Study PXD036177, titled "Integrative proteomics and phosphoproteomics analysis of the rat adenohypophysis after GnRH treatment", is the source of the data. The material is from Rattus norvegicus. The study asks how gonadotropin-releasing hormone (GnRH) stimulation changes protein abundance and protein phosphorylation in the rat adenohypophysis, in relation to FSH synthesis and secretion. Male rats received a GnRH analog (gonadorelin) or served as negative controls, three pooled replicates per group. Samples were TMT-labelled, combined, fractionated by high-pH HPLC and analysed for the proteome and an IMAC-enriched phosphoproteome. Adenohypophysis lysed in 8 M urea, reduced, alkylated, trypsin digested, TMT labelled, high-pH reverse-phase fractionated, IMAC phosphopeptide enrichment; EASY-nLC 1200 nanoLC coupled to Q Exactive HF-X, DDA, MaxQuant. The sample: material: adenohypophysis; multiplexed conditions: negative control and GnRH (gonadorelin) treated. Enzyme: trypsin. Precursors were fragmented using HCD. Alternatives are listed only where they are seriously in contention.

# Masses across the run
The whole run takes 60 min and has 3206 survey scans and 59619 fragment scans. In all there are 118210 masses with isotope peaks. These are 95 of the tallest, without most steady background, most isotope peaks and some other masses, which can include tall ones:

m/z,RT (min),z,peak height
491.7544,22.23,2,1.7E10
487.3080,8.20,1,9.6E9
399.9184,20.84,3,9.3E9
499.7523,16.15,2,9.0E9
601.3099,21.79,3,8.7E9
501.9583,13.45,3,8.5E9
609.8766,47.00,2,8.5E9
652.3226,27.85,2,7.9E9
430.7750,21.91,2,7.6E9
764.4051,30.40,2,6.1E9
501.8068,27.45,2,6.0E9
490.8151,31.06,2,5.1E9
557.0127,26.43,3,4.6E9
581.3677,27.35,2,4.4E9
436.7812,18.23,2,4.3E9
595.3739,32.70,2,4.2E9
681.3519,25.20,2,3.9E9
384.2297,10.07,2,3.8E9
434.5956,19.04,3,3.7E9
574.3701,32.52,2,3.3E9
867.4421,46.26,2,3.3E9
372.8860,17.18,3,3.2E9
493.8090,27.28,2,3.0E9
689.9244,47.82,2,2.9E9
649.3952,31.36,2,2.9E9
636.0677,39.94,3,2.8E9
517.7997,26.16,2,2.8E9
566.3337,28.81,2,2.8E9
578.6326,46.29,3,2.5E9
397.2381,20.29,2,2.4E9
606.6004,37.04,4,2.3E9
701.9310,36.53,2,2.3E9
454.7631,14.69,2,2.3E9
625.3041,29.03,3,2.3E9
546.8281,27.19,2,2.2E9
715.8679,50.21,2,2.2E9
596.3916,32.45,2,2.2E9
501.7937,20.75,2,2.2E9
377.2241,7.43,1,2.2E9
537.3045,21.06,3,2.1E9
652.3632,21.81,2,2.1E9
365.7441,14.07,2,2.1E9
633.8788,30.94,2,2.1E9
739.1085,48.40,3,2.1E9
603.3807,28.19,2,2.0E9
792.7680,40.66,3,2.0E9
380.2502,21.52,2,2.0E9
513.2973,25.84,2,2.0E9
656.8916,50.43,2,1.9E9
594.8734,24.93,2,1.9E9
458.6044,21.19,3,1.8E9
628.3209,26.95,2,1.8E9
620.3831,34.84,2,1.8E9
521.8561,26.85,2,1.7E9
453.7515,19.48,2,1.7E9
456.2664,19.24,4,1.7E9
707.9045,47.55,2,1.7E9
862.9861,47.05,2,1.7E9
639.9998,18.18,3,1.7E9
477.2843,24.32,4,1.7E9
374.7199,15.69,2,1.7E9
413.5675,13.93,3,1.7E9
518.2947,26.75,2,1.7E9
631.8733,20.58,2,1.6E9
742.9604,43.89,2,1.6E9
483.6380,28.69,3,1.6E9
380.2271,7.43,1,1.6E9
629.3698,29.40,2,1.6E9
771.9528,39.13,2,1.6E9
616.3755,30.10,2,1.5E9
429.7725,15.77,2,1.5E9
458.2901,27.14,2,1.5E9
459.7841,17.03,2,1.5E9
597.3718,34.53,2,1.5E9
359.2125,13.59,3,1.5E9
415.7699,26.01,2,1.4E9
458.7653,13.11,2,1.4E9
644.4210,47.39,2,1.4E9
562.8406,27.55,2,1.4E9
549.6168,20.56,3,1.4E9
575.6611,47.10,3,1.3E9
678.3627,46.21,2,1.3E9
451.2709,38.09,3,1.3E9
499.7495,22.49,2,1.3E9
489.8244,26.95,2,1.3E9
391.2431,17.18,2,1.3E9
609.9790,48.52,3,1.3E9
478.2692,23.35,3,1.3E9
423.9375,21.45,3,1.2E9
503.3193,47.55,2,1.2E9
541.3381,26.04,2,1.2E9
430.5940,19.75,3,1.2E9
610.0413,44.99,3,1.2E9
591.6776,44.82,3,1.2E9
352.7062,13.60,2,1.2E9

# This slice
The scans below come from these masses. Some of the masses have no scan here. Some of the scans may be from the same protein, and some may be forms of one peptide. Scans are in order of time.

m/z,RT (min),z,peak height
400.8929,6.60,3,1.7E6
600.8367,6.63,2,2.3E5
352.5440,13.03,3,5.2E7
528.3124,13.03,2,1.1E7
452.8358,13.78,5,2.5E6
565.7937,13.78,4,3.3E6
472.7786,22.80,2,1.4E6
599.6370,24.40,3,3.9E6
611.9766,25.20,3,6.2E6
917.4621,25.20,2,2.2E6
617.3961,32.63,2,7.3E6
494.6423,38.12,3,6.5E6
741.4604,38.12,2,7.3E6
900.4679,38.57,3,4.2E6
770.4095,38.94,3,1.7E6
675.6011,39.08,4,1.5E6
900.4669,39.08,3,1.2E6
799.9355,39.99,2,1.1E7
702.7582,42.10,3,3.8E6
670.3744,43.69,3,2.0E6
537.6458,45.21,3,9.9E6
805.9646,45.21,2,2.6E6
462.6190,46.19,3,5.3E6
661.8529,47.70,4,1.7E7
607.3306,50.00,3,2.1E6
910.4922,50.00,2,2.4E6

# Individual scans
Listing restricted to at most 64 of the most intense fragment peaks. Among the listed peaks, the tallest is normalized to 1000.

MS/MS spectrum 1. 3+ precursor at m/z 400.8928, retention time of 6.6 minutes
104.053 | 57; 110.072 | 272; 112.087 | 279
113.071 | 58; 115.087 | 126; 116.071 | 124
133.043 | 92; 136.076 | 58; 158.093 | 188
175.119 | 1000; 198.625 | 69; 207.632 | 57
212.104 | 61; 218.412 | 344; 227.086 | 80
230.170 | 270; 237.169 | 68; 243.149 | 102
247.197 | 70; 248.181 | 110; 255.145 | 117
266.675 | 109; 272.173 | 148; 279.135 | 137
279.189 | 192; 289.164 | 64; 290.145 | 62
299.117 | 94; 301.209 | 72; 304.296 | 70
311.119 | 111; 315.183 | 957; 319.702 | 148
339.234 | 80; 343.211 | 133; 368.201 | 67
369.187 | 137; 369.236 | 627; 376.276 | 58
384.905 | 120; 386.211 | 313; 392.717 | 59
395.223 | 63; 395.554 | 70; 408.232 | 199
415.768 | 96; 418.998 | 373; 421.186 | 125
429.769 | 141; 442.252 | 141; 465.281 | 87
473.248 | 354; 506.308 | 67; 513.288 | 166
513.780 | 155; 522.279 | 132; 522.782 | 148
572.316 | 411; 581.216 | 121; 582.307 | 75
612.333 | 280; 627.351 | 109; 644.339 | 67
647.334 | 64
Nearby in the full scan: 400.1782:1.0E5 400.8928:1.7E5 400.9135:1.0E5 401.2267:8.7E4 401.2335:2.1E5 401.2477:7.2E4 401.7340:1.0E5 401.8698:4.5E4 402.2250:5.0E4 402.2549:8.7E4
Candidate sequences:
#1 (+229.16)-RQDVSPNR	95%
Identified fragments:
- 112.087: R-17 immonium
- 158.093: y1-17
- 175.119: y1
- 230.170: whole tag
- 289.164: y2
- 315.183: b3^2
- 369.187: y3-17
- 386.211: y3
- 408.232: b5^2
- 473.248: y4
- 513.780: b7^2
- 572.316: y5
- 612.333: b3-17

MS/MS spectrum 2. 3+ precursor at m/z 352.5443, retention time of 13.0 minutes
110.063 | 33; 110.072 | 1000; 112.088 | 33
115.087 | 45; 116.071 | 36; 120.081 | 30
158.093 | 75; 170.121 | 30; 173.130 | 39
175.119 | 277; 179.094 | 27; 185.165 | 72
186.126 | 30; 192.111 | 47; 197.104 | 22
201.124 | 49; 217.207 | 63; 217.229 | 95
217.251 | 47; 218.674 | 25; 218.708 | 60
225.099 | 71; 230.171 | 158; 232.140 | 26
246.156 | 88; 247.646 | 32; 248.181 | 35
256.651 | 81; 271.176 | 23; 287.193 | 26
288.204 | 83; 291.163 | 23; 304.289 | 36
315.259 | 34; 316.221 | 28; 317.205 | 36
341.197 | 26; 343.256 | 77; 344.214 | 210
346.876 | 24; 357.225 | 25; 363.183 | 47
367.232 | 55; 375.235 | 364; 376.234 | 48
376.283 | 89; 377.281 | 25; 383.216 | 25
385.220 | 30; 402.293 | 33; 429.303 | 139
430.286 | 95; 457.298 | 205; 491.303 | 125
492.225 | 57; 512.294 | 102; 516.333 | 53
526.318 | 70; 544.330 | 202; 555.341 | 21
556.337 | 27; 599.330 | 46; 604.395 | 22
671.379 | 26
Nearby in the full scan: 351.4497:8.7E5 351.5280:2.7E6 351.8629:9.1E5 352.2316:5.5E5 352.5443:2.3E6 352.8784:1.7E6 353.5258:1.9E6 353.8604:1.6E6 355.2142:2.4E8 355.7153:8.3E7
Candidate sequences:
#1 (+229.16)-GGLSHSLR	99%
Identified fragments:
- 110.072: H immonium
- 112.088: R-17 immonium
- 158.093: y1-17
- 173.130: internal LS-28
- 175.119: y1
- 197.104: internal SH-28
- 201.124: internal LS
- 225.099: internal SH
- 230.171: whole tag
- 247.646: y4-18^2
- 256.651: y4^2
- 271.176: y2-17
- 287.193: b1
- 288.204: y2
- 291.163: y5-18^2
- 316.221: a2
- 341.197: b5^2
- 344.214: b2
- 357.225: y3-18
- 375.235: y3
- 385.220: y7^2
- 429.303: a3
- 457.298: b3
- 512.294: y4
- 516.333: a4
- 526.318: b4-18
- 544.330: b4
- 599.330: y5

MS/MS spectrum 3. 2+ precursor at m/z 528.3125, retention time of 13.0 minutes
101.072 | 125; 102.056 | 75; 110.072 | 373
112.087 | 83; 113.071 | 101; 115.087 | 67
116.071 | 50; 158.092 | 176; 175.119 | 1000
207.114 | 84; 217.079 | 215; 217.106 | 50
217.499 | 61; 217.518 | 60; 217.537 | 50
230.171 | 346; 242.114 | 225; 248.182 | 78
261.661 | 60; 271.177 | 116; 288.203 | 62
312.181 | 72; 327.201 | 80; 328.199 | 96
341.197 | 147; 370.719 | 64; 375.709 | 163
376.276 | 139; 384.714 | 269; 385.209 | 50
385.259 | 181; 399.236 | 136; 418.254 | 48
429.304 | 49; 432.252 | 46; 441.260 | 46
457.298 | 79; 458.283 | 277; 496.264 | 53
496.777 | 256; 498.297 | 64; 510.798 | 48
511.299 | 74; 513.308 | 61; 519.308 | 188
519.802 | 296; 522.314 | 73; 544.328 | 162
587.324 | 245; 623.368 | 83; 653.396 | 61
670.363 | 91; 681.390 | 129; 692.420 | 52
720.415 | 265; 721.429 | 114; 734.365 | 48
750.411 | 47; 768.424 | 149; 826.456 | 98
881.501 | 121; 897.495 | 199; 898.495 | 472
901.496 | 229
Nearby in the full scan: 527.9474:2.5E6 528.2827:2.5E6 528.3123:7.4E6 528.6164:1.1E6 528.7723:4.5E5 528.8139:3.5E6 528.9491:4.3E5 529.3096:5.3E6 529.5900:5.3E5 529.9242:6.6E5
Same neutral mass as scan 2, in a different charge state and at about the same time. Shared peaks include that scan's b3, b4, b5^2, y1 and y2.
Candidate sequences:
#1 (+229.16)-GGLSHSLR	90%
Identified fragments:
- 110.072: H immonium
- 112.087: R-17 immonium
- 158.092: y1-17
- 175.119: y1
- 230.171: whole tag
- 271.177: y2-17
- 288.203: y2
- 341.197: b5^2
- 375.709: b6-18^2
- 384.714: b6^2
- 429.304: a3
- 432.252: b7-18^2
- 441.260: b7^2
- 457.298: b3
- 519.308: parent-18^2
- 519.802: parent-17^2
- 544.328: b4
- 653.396: a5
- 681.390: b5
- 750.411: b6-18
- 768.424: b6
- 881.501: b7

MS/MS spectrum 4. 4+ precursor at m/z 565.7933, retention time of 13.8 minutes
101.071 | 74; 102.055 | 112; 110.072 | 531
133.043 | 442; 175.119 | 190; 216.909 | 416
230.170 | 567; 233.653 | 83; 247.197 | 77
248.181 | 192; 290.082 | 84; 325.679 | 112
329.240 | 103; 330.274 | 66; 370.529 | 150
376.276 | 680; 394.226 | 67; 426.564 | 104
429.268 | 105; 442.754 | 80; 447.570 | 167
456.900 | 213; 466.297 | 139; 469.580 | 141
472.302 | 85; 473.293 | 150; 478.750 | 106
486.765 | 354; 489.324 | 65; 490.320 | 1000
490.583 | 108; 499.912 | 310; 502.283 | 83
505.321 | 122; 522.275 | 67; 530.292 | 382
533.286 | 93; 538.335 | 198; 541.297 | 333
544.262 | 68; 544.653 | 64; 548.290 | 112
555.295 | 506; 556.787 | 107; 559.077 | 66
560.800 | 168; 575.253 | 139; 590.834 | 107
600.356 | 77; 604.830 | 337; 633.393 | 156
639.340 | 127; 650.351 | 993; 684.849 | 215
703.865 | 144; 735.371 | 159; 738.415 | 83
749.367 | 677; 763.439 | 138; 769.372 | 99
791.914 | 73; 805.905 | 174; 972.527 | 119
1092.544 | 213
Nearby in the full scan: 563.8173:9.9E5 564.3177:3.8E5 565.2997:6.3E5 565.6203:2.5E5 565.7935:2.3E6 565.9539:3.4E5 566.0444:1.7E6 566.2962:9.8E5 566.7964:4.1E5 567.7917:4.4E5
Candidate sequences:
#1 (+229.16)-VHSQGPHHVC(+57.02)ELC(+57.02)NK(+229.16)	99%
Identified fragments:
- 101.071: Q immonium
- 102.055: E immonium
- 110.072: H immonium
- 133.043: C(cam) immonium
- 230.170: whole tag
- 233.653: b2^2
- 290.082: internal C(+57.02)E
- 325.679: y3^2
- 329.240: b1
- 370.529: b8^3
- 376.276: y1
- 456.900: b10^3
- 466.297: b2
- 473.293: y2-17
- 486.765: b7^2
- 490.320: y2
- 499.912: b11^3
- 555.295: b8^2
- 604.830: b9^2
- 650.351: y3
- 684.849: b10^2
- 738.415: b5
- 749.367: b11^2
- 763.439: y4
- 805.905: b12^2
- 972.527: b7
- 1092.544: b8-17

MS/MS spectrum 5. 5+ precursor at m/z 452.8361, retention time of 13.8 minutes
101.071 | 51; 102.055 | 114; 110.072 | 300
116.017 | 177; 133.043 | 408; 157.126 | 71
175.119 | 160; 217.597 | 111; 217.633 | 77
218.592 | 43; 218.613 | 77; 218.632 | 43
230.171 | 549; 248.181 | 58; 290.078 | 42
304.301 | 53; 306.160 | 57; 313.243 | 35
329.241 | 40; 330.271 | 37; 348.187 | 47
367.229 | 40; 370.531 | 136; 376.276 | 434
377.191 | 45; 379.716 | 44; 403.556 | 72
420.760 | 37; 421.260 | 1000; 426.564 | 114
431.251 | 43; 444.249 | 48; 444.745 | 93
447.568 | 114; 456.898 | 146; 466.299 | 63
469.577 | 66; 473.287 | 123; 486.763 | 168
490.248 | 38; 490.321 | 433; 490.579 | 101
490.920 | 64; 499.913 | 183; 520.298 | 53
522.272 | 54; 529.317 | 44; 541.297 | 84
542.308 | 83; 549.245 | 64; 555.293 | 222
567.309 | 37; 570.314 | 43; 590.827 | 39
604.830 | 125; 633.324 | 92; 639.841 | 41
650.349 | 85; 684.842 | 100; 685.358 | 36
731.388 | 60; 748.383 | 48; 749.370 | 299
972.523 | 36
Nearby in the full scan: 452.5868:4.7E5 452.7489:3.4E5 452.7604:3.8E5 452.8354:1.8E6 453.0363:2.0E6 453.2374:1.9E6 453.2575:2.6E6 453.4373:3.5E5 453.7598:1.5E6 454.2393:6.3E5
The same neutral mass as scan 4, at another charge and at about the same time. The peaks in common include that scan's b9^2, b10^2, b10^3, b11^2, b11^3, y1, y2 and y3.
Candidate sequences:
#1 (+229.16)-VHSQGPHHVC(+57.02)ELC(+57.02)NK(+229.16)	99%
Identified fragments:
- 101.071: Q immonium
- 102.055: E immonium
- 110.072: H immonium
- 133.043: C(cam) immonium
- 230.171: whole tag
- 329.241: b1
- 370.531: b8^3
- 376.276: y1
- 403.556: b9^3
- 456.898: b10^3
- 466.299: b2
- 473.287: y2-17
- 486.763: b7^2
- 490.321: y2
- 499.913: b11^3
- 555.293: b8^2
- 604.830: b9^2
- 633.324: y3-17
- 650.349: y3
- 684.842: b10^2
- 749.370: b11^2
- 972.523: b7

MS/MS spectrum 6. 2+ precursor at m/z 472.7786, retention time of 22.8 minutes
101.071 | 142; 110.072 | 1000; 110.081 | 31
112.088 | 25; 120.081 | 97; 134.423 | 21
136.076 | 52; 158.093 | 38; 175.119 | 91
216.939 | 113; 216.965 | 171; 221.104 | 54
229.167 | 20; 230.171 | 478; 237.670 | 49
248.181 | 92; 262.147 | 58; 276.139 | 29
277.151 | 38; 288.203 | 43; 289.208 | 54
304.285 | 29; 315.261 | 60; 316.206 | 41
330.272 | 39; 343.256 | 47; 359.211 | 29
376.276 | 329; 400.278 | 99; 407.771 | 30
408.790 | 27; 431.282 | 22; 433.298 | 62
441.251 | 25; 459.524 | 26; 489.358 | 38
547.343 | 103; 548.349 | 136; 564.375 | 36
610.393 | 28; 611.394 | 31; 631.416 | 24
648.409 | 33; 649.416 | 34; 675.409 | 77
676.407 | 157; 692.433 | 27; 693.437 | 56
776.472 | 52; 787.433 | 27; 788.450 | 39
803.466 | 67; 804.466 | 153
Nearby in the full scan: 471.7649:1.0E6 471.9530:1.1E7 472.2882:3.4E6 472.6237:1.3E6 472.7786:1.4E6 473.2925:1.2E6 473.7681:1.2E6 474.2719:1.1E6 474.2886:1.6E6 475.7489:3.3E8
Candidate sequences: no peptide assigned

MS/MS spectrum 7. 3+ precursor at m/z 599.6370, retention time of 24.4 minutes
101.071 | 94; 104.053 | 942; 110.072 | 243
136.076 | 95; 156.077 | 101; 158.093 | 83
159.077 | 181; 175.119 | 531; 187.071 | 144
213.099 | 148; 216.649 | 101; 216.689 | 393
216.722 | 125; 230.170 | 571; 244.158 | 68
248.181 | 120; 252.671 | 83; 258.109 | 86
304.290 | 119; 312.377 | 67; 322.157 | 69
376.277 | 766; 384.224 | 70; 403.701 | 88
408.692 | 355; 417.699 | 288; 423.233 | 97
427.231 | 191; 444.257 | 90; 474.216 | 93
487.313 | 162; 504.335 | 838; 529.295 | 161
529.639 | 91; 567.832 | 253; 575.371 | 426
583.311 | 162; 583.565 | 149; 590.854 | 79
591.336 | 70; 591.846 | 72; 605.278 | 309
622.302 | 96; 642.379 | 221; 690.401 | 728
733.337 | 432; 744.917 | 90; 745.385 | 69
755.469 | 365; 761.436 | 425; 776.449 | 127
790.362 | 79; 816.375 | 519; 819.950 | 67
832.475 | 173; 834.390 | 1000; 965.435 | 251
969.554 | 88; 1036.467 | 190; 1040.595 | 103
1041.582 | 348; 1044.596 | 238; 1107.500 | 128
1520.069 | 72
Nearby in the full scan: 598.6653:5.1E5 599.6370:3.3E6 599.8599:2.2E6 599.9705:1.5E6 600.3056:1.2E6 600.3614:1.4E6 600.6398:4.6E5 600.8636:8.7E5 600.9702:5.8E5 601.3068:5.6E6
Candidate sequences:
#1 (+229.16)-EMDQTMAAN(+0.98)AQK(+229.16)	99%
Identified fragments:
- 101.071: Q immonium
- 104.053: M immonium
- 159.077: internal AN(+0.98)-28
- 187.071: internal AN(+0.98)
- 230.170: whole tag
- 244.158: y2-17^2
- 252.671: y2^2
- 258.109: internal AAN(+0.98)
- 376.277: y1
- 487.313: y2-17
- 504.335: y2
- 575.371: y3
- 605.278: b3
- 690.401: y4
- 733.337: b4
- 761.436: y5
- 816.375: b5-18
- 832.475: y6
- 834.390: b5
- 965.435: b6
- 1036.467: b7
- 1107.500: b8

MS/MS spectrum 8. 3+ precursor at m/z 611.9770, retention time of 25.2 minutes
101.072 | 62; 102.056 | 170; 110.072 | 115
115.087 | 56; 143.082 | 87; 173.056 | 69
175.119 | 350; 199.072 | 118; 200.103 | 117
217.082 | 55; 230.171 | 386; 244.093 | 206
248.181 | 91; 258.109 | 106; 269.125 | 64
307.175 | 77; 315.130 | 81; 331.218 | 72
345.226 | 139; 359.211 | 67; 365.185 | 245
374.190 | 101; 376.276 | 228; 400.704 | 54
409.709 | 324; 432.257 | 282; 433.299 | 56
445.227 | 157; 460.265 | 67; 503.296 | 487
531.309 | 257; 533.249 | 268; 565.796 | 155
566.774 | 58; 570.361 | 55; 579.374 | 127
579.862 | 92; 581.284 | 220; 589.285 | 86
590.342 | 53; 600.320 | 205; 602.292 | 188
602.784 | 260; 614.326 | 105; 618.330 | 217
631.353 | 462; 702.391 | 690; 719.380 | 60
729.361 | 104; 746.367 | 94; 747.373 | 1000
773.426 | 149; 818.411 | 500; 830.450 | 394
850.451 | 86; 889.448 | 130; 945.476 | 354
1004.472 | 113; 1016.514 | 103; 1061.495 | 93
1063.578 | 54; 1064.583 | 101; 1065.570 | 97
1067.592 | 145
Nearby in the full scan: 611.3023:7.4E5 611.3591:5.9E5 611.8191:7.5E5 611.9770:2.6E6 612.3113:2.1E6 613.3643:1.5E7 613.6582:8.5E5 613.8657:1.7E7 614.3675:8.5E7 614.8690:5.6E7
Candidate sequences:
#1 (+229.16)-ETASEAADGAAQASGLR	99%
Identified fragments:
- 101.072: Q immonium
- 102.056: E immonium
- 115.087: internal AA-28
- 143.082: internal AA
- 173.056: internal DG
- 175.119: y1
- 199.072: internal SE-18
- 200.103: internal AQ
- 217.082: internal SE
- 230.171: whole tag
- 244.093: internal ADG
- 258.109: internal AAD
- 307.175: y6-18^2
- 315.130: internal AADG
- 331.218: a1
- 345.226: y3
- 359.211: b1
- 432.257: y4
- 460.265: b2
- 503.296: y5
- 600.320: b4-18
- 614.326: y6-17
- 618.330: b4
- 631.353: y6
- 702.391: y7
- 719.380: a5
- 729.361: b5-18
- 747.373: b5
- 773.426: y8
- 818.411: b6
- 830.450: y9
- 889.448: b7
- 945.476: y10
- 1004.472: b8
- 1016.514: y11
- 1061.495: b9

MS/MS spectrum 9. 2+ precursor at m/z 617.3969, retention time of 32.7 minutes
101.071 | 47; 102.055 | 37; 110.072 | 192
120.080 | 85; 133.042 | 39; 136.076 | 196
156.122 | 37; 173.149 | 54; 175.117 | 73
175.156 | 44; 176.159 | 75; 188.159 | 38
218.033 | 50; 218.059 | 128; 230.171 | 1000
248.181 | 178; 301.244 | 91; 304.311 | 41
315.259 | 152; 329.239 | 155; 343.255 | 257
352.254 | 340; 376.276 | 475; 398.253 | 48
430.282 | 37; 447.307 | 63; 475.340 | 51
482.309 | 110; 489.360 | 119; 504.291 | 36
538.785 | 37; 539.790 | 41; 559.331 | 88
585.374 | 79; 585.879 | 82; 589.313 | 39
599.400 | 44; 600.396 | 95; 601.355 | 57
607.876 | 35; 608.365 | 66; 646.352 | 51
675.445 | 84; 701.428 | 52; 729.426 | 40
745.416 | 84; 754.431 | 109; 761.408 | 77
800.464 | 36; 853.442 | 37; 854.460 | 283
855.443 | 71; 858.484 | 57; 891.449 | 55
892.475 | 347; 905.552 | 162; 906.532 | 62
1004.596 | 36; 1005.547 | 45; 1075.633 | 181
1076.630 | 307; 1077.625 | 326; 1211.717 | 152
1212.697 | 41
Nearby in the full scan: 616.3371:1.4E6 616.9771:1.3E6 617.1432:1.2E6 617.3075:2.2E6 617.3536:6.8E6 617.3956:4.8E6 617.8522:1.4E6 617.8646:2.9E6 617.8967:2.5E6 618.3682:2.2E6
Candidate sequences:
#1 (+229.16)-VTESVLK(+229.16)	80%
Identified fragments:
- 102.055: E immonium
- 230.171: whole tag
- 301.244: a1
- 329.239: b1
- 376.276: y1
- 430.282: b2
- 489.360: y2
- 559.331: b3
- 646.352: b4
- 745.416: b5
- 905.552: y6

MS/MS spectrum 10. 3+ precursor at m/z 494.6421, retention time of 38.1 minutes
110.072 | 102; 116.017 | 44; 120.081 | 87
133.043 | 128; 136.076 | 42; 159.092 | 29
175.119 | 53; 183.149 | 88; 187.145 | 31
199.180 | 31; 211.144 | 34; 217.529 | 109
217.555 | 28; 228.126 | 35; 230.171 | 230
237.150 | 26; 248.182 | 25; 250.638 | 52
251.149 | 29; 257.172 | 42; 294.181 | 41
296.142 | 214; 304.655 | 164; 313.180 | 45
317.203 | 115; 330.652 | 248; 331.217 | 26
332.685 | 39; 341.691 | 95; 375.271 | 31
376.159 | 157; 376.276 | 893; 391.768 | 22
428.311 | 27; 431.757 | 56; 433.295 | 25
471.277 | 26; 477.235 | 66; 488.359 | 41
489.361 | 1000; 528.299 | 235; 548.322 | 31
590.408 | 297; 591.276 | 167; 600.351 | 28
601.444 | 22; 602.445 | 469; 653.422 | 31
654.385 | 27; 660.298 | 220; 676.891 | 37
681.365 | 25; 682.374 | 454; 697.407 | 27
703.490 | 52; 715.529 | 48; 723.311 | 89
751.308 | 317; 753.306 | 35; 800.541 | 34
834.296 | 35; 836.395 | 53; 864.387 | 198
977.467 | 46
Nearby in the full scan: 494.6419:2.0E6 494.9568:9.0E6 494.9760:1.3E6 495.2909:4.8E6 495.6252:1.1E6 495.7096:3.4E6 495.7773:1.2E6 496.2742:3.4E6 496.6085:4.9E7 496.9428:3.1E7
Candidate sequences:
#1 (+229.16)-SPGGPGPLTLK(+229.16)	99%
Identified fragments:
- 183.149: internal PL-28
- 211.144: internal PL
- 230.171: whole tag
- 317.203: b1
- 376.276: y1
- 391.768: y5-18^2
- 471.277: b3
- 489.361: y2
- 528.299: b4
- 590.408: y3
- 682.374: b6
- 703.490: y4
- 800.541: y5

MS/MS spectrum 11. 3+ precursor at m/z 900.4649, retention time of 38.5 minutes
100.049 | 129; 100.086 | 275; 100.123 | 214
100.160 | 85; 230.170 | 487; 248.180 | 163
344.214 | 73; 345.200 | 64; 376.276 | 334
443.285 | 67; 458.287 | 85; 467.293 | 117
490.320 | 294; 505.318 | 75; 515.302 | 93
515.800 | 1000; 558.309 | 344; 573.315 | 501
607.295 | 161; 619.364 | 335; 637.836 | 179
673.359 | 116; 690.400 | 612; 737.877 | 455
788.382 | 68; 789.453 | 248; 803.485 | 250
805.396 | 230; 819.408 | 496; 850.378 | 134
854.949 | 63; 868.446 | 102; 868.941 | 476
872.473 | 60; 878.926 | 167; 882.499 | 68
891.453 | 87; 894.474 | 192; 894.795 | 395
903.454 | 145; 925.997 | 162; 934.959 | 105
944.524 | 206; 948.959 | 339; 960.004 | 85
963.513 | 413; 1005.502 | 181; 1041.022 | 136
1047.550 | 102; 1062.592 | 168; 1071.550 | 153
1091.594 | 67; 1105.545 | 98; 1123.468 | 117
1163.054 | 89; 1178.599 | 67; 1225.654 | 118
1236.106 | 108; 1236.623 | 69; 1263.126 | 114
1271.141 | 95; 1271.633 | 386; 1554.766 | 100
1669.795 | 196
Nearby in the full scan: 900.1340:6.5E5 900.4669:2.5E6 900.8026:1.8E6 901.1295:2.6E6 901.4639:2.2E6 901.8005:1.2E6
Candidate sequences:
#1 (+229.16)-NVDK(+229.16)N(+0.98)DEAEYVC(+57.02)IAENK(+229.16)	99%
Identified fragments:
- 230.170: whole tag
- 344.214: b1
- 376.276: y1
- 443.285: b2
- 458.287: b4^2
- 490.320: y2
- 515.800: b5^2
- 558.309: b3
- 573.315: b6^2
- 619.364: y3
- 637.836: b7^2
- 673.359: b8^2
- 690.400: y4
- 737.877: b9^2
- 803.485: y5
- 819.408: b10^2
- 868.941: b11^2
- 894.474: parent-18^3
- 894.795: parent-17^3
- 948.959: b12^2
- 963.513: y6
- 1005.502: b13^2
- 1041.022: b14^2
- 1062.592: y7
- 1071.550: y14^2
- 1105.545: b15^2
- 1178.599: y16^2
- 1225.654: y8
- 1554.766: y11
- 1669.795: y12

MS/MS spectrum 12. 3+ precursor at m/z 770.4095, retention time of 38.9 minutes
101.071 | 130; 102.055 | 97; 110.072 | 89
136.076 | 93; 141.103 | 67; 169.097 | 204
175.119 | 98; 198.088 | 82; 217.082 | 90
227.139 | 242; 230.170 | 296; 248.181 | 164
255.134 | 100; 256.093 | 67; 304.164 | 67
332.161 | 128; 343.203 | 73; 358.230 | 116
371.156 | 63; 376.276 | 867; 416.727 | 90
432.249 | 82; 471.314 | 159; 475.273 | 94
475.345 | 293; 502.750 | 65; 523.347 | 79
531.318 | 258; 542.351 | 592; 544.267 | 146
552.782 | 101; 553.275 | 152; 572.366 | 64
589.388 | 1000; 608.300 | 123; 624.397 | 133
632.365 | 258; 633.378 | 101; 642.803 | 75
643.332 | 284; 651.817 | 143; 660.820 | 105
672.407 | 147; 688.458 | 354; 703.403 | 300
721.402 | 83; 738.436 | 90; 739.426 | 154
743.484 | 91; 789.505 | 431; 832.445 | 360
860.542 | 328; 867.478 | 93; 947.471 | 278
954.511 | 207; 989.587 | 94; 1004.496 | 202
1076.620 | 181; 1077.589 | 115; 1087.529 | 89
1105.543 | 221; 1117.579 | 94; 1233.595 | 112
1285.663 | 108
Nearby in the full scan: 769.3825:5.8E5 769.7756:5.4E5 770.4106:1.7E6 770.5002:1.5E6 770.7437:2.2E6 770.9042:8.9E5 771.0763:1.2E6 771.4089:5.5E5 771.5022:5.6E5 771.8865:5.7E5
Candidate sequences:
#1 (+229.16)-CVVTAEDGTQSEATVNVK(+229.16)	99%
Identified fragments:
- 101.071: Q immonium
- 102.055: E immonium
- 217.082: internal SE
- 230.170: whole tag
- 376.276: y1
- 432.249: b2
- 475.345: y2
- 531.318: b3
- 572.366: y3-17
- 589.388: y3
- 632.365: b4
- 688.458: y4
- 703.403: b5
- 789.505: y5
- 832.445: b6
- 860.542: y6
- 947.471: b7
- 989.587: y7
- 1004.496: b8
- 1076.620: y8
- 1087.529: b9-18
- 1105.543: b9
- 1233.595: b10

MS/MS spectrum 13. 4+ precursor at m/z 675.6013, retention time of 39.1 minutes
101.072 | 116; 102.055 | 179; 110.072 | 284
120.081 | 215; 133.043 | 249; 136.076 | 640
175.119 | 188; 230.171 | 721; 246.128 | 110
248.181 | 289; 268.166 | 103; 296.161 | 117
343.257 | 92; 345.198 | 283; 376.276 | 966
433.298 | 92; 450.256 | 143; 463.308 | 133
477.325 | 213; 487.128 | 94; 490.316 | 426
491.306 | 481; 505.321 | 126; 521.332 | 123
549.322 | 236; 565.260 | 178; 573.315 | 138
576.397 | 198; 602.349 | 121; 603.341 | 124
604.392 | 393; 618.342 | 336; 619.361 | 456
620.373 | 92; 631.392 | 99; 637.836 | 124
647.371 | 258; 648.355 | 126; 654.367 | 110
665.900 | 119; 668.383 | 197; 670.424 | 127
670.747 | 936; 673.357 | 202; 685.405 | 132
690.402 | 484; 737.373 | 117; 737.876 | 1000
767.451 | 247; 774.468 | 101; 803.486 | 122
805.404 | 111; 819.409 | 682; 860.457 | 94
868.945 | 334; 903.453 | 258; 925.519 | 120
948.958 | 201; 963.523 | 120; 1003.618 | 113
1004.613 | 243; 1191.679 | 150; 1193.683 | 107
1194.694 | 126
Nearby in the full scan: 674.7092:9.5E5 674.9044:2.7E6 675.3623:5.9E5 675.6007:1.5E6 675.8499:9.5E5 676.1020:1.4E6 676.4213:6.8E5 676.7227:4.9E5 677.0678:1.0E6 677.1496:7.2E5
Same neutral mass as scan 11, in a different charge state. A modification may sit on another residue here, which would move the fragments between the two sites. Recurring here: that scan's b11^2, b12^2, y1, y2, y3, y4, y5 and y6.
Candidate sequences:
#1 (+229.16)-N(+0.98)VDK(+229.16)NDEAEYVC(+57.02)IAENK(+229.16)	95%
Identified fragments:
- 102.055: E immonium
- 133.043: C(cam) immonium
- 136.076: Y immonium
- 230.171: whole tag
- 345.198: b1
- 376.276: y1
- 490.316: y2
- 573.315: b6^2
- 619.361: y3
- 637.836: b7^2
- 673.357: b8^2
- 690.402: y4
- 737.876: b9^2
- 803.486: y5
- 819.409: b10^2
- 868.945: b11^2
- 948.958: b12^2
- 963.523: y6

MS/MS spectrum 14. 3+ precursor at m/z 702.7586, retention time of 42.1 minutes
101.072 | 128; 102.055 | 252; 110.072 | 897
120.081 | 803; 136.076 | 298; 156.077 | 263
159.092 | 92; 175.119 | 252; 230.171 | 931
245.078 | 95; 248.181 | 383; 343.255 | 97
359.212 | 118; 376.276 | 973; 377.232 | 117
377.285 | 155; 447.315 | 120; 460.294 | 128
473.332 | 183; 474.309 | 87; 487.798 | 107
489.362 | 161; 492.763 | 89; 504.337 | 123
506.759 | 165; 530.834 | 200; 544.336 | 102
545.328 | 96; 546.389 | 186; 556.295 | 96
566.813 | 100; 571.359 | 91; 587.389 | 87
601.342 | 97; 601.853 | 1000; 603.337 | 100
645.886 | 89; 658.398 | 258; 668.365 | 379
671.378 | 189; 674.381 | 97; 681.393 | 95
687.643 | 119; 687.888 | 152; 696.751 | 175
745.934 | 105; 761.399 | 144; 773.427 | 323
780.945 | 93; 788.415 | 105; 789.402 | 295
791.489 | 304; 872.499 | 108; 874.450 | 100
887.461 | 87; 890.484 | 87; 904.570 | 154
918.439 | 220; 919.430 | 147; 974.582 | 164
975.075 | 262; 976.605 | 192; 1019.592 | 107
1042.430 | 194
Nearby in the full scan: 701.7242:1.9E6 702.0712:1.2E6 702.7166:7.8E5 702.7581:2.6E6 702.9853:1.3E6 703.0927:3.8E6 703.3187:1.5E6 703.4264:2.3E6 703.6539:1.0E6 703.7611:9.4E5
Candidate sequences:
#1 (+229.16)-K(+229.16)LNC(+57.02)LDISGTGLK(+229.16)	99%
Identified fragments:
- 230.171: whole tag
- 376.276: y1
- 487.798: b4^2
- 489.362: y2
- 544.336: b5^2
- 546.389: y3
- 601.853: b6^2
- 658.398: b7^2
- 696.751: parent-18^3
- 780.945: b10^2
- 791.489: y6
- 904.570: y7
- 974.582: b4
- 1019.592: y8

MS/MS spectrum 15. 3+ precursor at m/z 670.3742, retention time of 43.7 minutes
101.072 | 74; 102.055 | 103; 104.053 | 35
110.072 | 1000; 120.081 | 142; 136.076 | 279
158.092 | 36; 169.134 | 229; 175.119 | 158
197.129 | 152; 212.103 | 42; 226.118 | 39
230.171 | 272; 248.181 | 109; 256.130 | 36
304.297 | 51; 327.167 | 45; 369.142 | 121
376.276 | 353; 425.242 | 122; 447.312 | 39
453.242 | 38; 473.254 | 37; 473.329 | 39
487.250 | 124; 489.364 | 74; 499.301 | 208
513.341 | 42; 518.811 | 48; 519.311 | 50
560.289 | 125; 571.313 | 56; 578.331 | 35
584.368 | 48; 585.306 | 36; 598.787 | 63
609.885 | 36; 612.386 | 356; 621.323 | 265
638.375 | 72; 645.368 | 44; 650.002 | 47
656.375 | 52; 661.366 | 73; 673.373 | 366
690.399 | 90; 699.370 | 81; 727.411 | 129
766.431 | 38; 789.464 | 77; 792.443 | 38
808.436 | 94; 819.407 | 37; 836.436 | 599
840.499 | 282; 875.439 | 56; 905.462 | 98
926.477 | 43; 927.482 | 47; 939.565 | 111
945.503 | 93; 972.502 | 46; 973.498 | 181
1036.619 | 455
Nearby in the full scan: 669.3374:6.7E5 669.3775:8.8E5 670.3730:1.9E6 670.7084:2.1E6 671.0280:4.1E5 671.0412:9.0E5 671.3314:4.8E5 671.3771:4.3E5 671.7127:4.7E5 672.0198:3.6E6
Candidate sequences:
#1 (+229.16)-ENSLYHPVLDIPQVR	99%
Identified fragments:
- 101.072: Q immonium
- 102.055: E immonium
- 110.072: H immonium
- 136.076: Y immonium
- 158.092: y1-17
- 169.134: internal PV-28
- 175.119: y1
- 197.129: internal PV
- 226.118: internal PQ
- 230.171: whole tag
- 425.242: internal PVLD
- 473.254: b2
- 487.250: b6^2
- 499.301: y4
- 518.811: y9^2
- 519.311: y9^2 isotope
- 560.289: b3
- 578.331: y10-18^2
- 585.306: b8^2
- 612.386: y5
- 673.373: b4
- 699.370: b10^2
- 727.411: y6
- 819.407: b5-17
- 836.436: b5
- 840.499: y7
- 939.565: y8
- 945.503: a6
- 973.498: b6
- 1036.619: y9

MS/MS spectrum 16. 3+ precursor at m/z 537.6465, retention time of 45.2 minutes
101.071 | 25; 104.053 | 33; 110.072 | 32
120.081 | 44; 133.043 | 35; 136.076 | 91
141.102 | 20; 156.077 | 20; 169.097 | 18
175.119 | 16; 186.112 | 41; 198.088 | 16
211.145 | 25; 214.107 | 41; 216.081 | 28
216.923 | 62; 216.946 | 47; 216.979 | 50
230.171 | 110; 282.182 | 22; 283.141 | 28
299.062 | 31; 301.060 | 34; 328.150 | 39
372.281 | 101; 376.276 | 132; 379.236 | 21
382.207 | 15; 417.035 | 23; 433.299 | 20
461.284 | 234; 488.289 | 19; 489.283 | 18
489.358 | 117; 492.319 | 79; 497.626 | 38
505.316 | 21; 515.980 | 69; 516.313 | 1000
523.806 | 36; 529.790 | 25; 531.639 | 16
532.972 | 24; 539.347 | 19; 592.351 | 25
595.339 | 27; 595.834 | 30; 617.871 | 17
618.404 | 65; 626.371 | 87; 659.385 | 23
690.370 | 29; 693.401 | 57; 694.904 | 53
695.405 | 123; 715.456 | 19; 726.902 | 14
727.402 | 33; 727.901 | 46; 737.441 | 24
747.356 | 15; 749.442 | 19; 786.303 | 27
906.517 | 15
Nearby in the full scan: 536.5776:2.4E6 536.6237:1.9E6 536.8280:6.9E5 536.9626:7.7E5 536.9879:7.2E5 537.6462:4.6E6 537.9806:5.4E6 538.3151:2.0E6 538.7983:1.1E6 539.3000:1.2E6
Candidate sequences:
#1 (+229.16)-M(+15.99)IAEAIPELK(+229.16), carrying a sodium ion in place of a proton (+21.982 Da) at an undetermined site	90%
Identified fragments:
- 104.053: M immonium
- 230.171: whole tag
- 376.276: y1
- 461.284: y6^2
- 489.358: y2
- 516.313: parent-64^3
- 531.639: parent-18^3
- 617.871: y9^2
- 626.371: b4-64
- 690.370: b4
- 737.441: y4

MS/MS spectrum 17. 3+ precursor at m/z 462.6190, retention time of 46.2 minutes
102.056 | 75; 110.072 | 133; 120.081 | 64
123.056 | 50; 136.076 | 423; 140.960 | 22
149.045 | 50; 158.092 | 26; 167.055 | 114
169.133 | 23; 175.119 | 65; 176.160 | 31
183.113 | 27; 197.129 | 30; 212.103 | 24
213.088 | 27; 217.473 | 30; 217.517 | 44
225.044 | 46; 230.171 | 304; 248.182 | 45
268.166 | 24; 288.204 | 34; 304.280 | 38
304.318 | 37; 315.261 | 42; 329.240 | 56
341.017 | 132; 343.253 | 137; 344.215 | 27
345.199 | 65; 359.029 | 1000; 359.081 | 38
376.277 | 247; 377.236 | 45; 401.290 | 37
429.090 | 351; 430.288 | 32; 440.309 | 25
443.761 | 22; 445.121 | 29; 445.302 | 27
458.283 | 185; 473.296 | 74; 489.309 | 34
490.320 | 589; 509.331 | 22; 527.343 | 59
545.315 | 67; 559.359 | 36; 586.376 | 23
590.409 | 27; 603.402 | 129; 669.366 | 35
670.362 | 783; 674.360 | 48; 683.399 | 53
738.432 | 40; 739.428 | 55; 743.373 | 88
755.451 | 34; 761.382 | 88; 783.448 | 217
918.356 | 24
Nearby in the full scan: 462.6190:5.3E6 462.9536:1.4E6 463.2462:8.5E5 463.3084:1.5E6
Candidate sequences:
#1 (+229.16)-DLPDILNK(+229.16)	99%
Identified fragments:
- 230.171: whole tag
- 345.199: b1
- 376.277: y1
- 430.288: a2
- 458.283: b2
- 473.296: y2-17
- 490.320: y2
- 527.343: a3
- 586.376: y3-17
- 603.402: y3
- 670.362: b4
- 755.451: a5
- 783.448: b5

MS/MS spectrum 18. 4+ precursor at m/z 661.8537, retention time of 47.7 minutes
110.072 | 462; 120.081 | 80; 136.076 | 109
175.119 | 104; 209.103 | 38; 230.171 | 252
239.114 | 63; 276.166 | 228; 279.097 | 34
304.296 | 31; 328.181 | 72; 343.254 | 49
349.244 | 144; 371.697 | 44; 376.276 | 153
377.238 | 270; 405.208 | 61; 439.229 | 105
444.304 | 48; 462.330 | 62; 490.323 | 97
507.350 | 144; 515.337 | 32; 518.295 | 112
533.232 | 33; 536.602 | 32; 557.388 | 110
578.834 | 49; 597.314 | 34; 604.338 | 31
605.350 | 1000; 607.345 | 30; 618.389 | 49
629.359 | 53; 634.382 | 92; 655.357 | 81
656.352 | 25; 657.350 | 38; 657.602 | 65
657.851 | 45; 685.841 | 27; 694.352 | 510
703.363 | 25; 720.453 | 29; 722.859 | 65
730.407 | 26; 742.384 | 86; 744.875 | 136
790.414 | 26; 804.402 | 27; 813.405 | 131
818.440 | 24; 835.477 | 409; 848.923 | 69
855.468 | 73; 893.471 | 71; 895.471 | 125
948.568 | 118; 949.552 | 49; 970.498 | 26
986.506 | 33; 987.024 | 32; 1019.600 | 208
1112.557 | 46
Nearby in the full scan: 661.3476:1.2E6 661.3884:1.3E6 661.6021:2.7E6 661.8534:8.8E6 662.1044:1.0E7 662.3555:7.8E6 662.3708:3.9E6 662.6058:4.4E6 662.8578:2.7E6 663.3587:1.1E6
Candidate sequences: no confident match

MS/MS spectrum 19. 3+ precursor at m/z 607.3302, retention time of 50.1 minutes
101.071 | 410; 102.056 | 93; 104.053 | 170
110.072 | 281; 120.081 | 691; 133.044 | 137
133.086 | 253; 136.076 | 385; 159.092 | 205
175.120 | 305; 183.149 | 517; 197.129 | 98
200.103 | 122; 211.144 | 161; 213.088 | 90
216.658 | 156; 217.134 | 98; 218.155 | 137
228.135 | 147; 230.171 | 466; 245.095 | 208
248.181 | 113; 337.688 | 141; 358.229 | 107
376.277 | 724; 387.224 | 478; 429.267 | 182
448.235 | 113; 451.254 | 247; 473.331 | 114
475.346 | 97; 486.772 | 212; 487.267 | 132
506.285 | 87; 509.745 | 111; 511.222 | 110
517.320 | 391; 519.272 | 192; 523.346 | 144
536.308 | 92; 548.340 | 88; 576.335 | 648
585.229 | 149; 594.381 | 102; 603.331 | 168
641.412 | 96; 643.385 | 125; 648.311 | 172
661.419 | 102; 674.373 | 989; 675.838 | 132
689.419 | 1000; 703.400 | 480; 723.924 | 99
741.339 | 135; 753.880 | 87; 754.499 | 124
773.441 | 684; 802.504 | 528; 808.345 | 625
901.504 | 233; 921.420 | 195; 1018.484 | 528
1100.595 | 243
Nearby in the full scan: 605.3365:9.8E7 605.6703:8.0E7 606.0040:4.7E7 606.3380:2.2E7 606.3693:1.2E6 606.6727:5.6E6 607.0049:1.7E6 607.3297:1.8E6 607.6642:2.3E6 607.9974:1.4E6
Candidate sequences:
#1 (+229.16)-QAFLLPIC(+57.02)EAAAMR	99%
Identified fragments:
- 101.071: Q immonium
- 102.056: E immonium
- 104.053: M immonium
- 120.081: F immonium
- 133.044: C(cam) immonium
- 175.120: y1
- 230.171: whole tag
- 358.229: b1
- 429.267: b2
- 448.235: y4
- 509.745: y9^2
- 519.272: y5
- 548.340: a3
- 576.335: b3
- 648.311: y6
- 689.419: b4
- 802.504: b5
- 808.345: y7
- 1018.484: y9

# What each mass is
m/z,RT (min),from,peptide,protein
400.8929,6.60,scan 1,(+229.16)-RQDVSPNR,Ralgapa1
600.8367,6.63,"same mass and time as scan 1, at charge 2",(+229.16)-RQDVSPNR,Ralgapa1
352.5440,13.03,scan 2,(+229.16)-GGLSHSLR,Tbc1d15
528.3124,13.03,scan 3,(+229.16)-GGLSHSLR,Tbc1d15
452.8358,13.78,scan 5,(+229.16)-VHSQGPHHVC(+57.02)ELC(+57.02)NK(+229.16),Maz
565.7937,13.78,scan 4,(+229.16)-VHSQGPHHVC(+57.02)ELC(+57.02)NK(+229.16),Maz
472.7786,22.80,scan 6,unlabelled,-
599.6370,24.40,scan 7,(+229.16)-EMDQTMAAN(+0.98)AQK(+229.16),Cmpk1
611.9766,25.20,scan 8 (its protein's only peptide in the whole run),(+229.16)-ETASEAADGAAQASGLR,Tpr (rests on one peptide)
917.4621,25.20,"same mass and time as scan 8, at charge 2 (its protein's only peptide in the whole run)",(+229.16)-ETASEAADGAAQASGLR,Tpr (rests on one peptide)
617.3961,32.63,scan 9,(+229.16)-VTESVLK(+229.16) (uncertain),"Ralgapa1, if the peptide is right"
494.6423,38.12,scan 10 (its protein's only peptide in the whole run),(+229.16)-SPGGPGPLTLK(+229.16),Zyx (rests on one peptide)
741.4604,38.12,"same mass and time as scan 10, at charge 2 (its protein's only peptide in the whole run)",(+229.16)-SPGGPGPLTLK(+229.16),Zyx (rests on one peptide)
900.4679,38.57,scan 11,(+229.16)-NVDK(+229.16)N(+0.98)DEAEYVC(+57.02)IAENK(+229.16),Ncam1
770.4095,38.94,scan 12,(+229.16)-CVVTAEDGTQSEATVNVK(+229.16),Ncam1
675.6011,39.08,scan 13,(+229.16)-N(+0.98)VDK(+229.16)NDEAEYVC(+57.02)IAENK(+229.16),Ncam1
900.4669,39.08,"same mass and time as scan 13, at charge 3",(+229.16)-N(+0.98)VDK(+229.16)NDEAEYVC(+57.02)IAENK(+229.16),Ncam1
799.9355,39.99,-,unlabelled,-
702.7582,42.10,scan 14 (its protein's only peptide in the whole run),(+229.16)-K(+229.16)LNC(+57.02)LDISGTGLK(+229.16),Lrrc42 (rests on one peptide)
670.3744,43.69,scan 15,(+229.16)-ENSLYHPVLDIPQVR,Ralgapa1
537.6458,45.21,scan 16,"(+229.16)-M(+15.99)IAEAIPELK(+229.16) and a sodium ion in place of a proton (+21.982 Da), position not fixed by the fragments",Mdh2
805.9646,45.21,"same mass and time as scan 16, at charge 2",(+229.16)-M(+15.99)IAEAIPELK(+229.16) with a sodium ion in place of a proton (+21.982 Da) (unlocalised),Mdh2
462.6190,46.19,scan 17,(+229.16)-DLPDILNK(+229.16),Ralgapa1
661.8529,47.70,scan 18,unlabelled,-
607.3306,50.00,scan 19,(+229.16)-QAFLLPIC(+57.02)EAAAMR,Ralgapa1
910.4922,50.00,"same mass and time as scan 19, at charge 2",(+229.16)-QAFLLPIC(+57.02)EAAAMR,Ralgapa1

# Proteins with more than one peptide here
- Scans 1, 15, 17 and 19: 4 peptides of Ral GTPase-activating protein subunit alpha-1 (Ralgapa1, O55007). These scans cover residues 259-273, 417-430, 869-876 and 1158-1165 of its 2035 residues. Scan 9 may belong here too.
- Scans 11, 12 and 13: 2 peptides of Neural cell adhesion molecule 1 (Ncam1, P13596). These scans cover residues 96-113 and 277-293 of its 858 residues.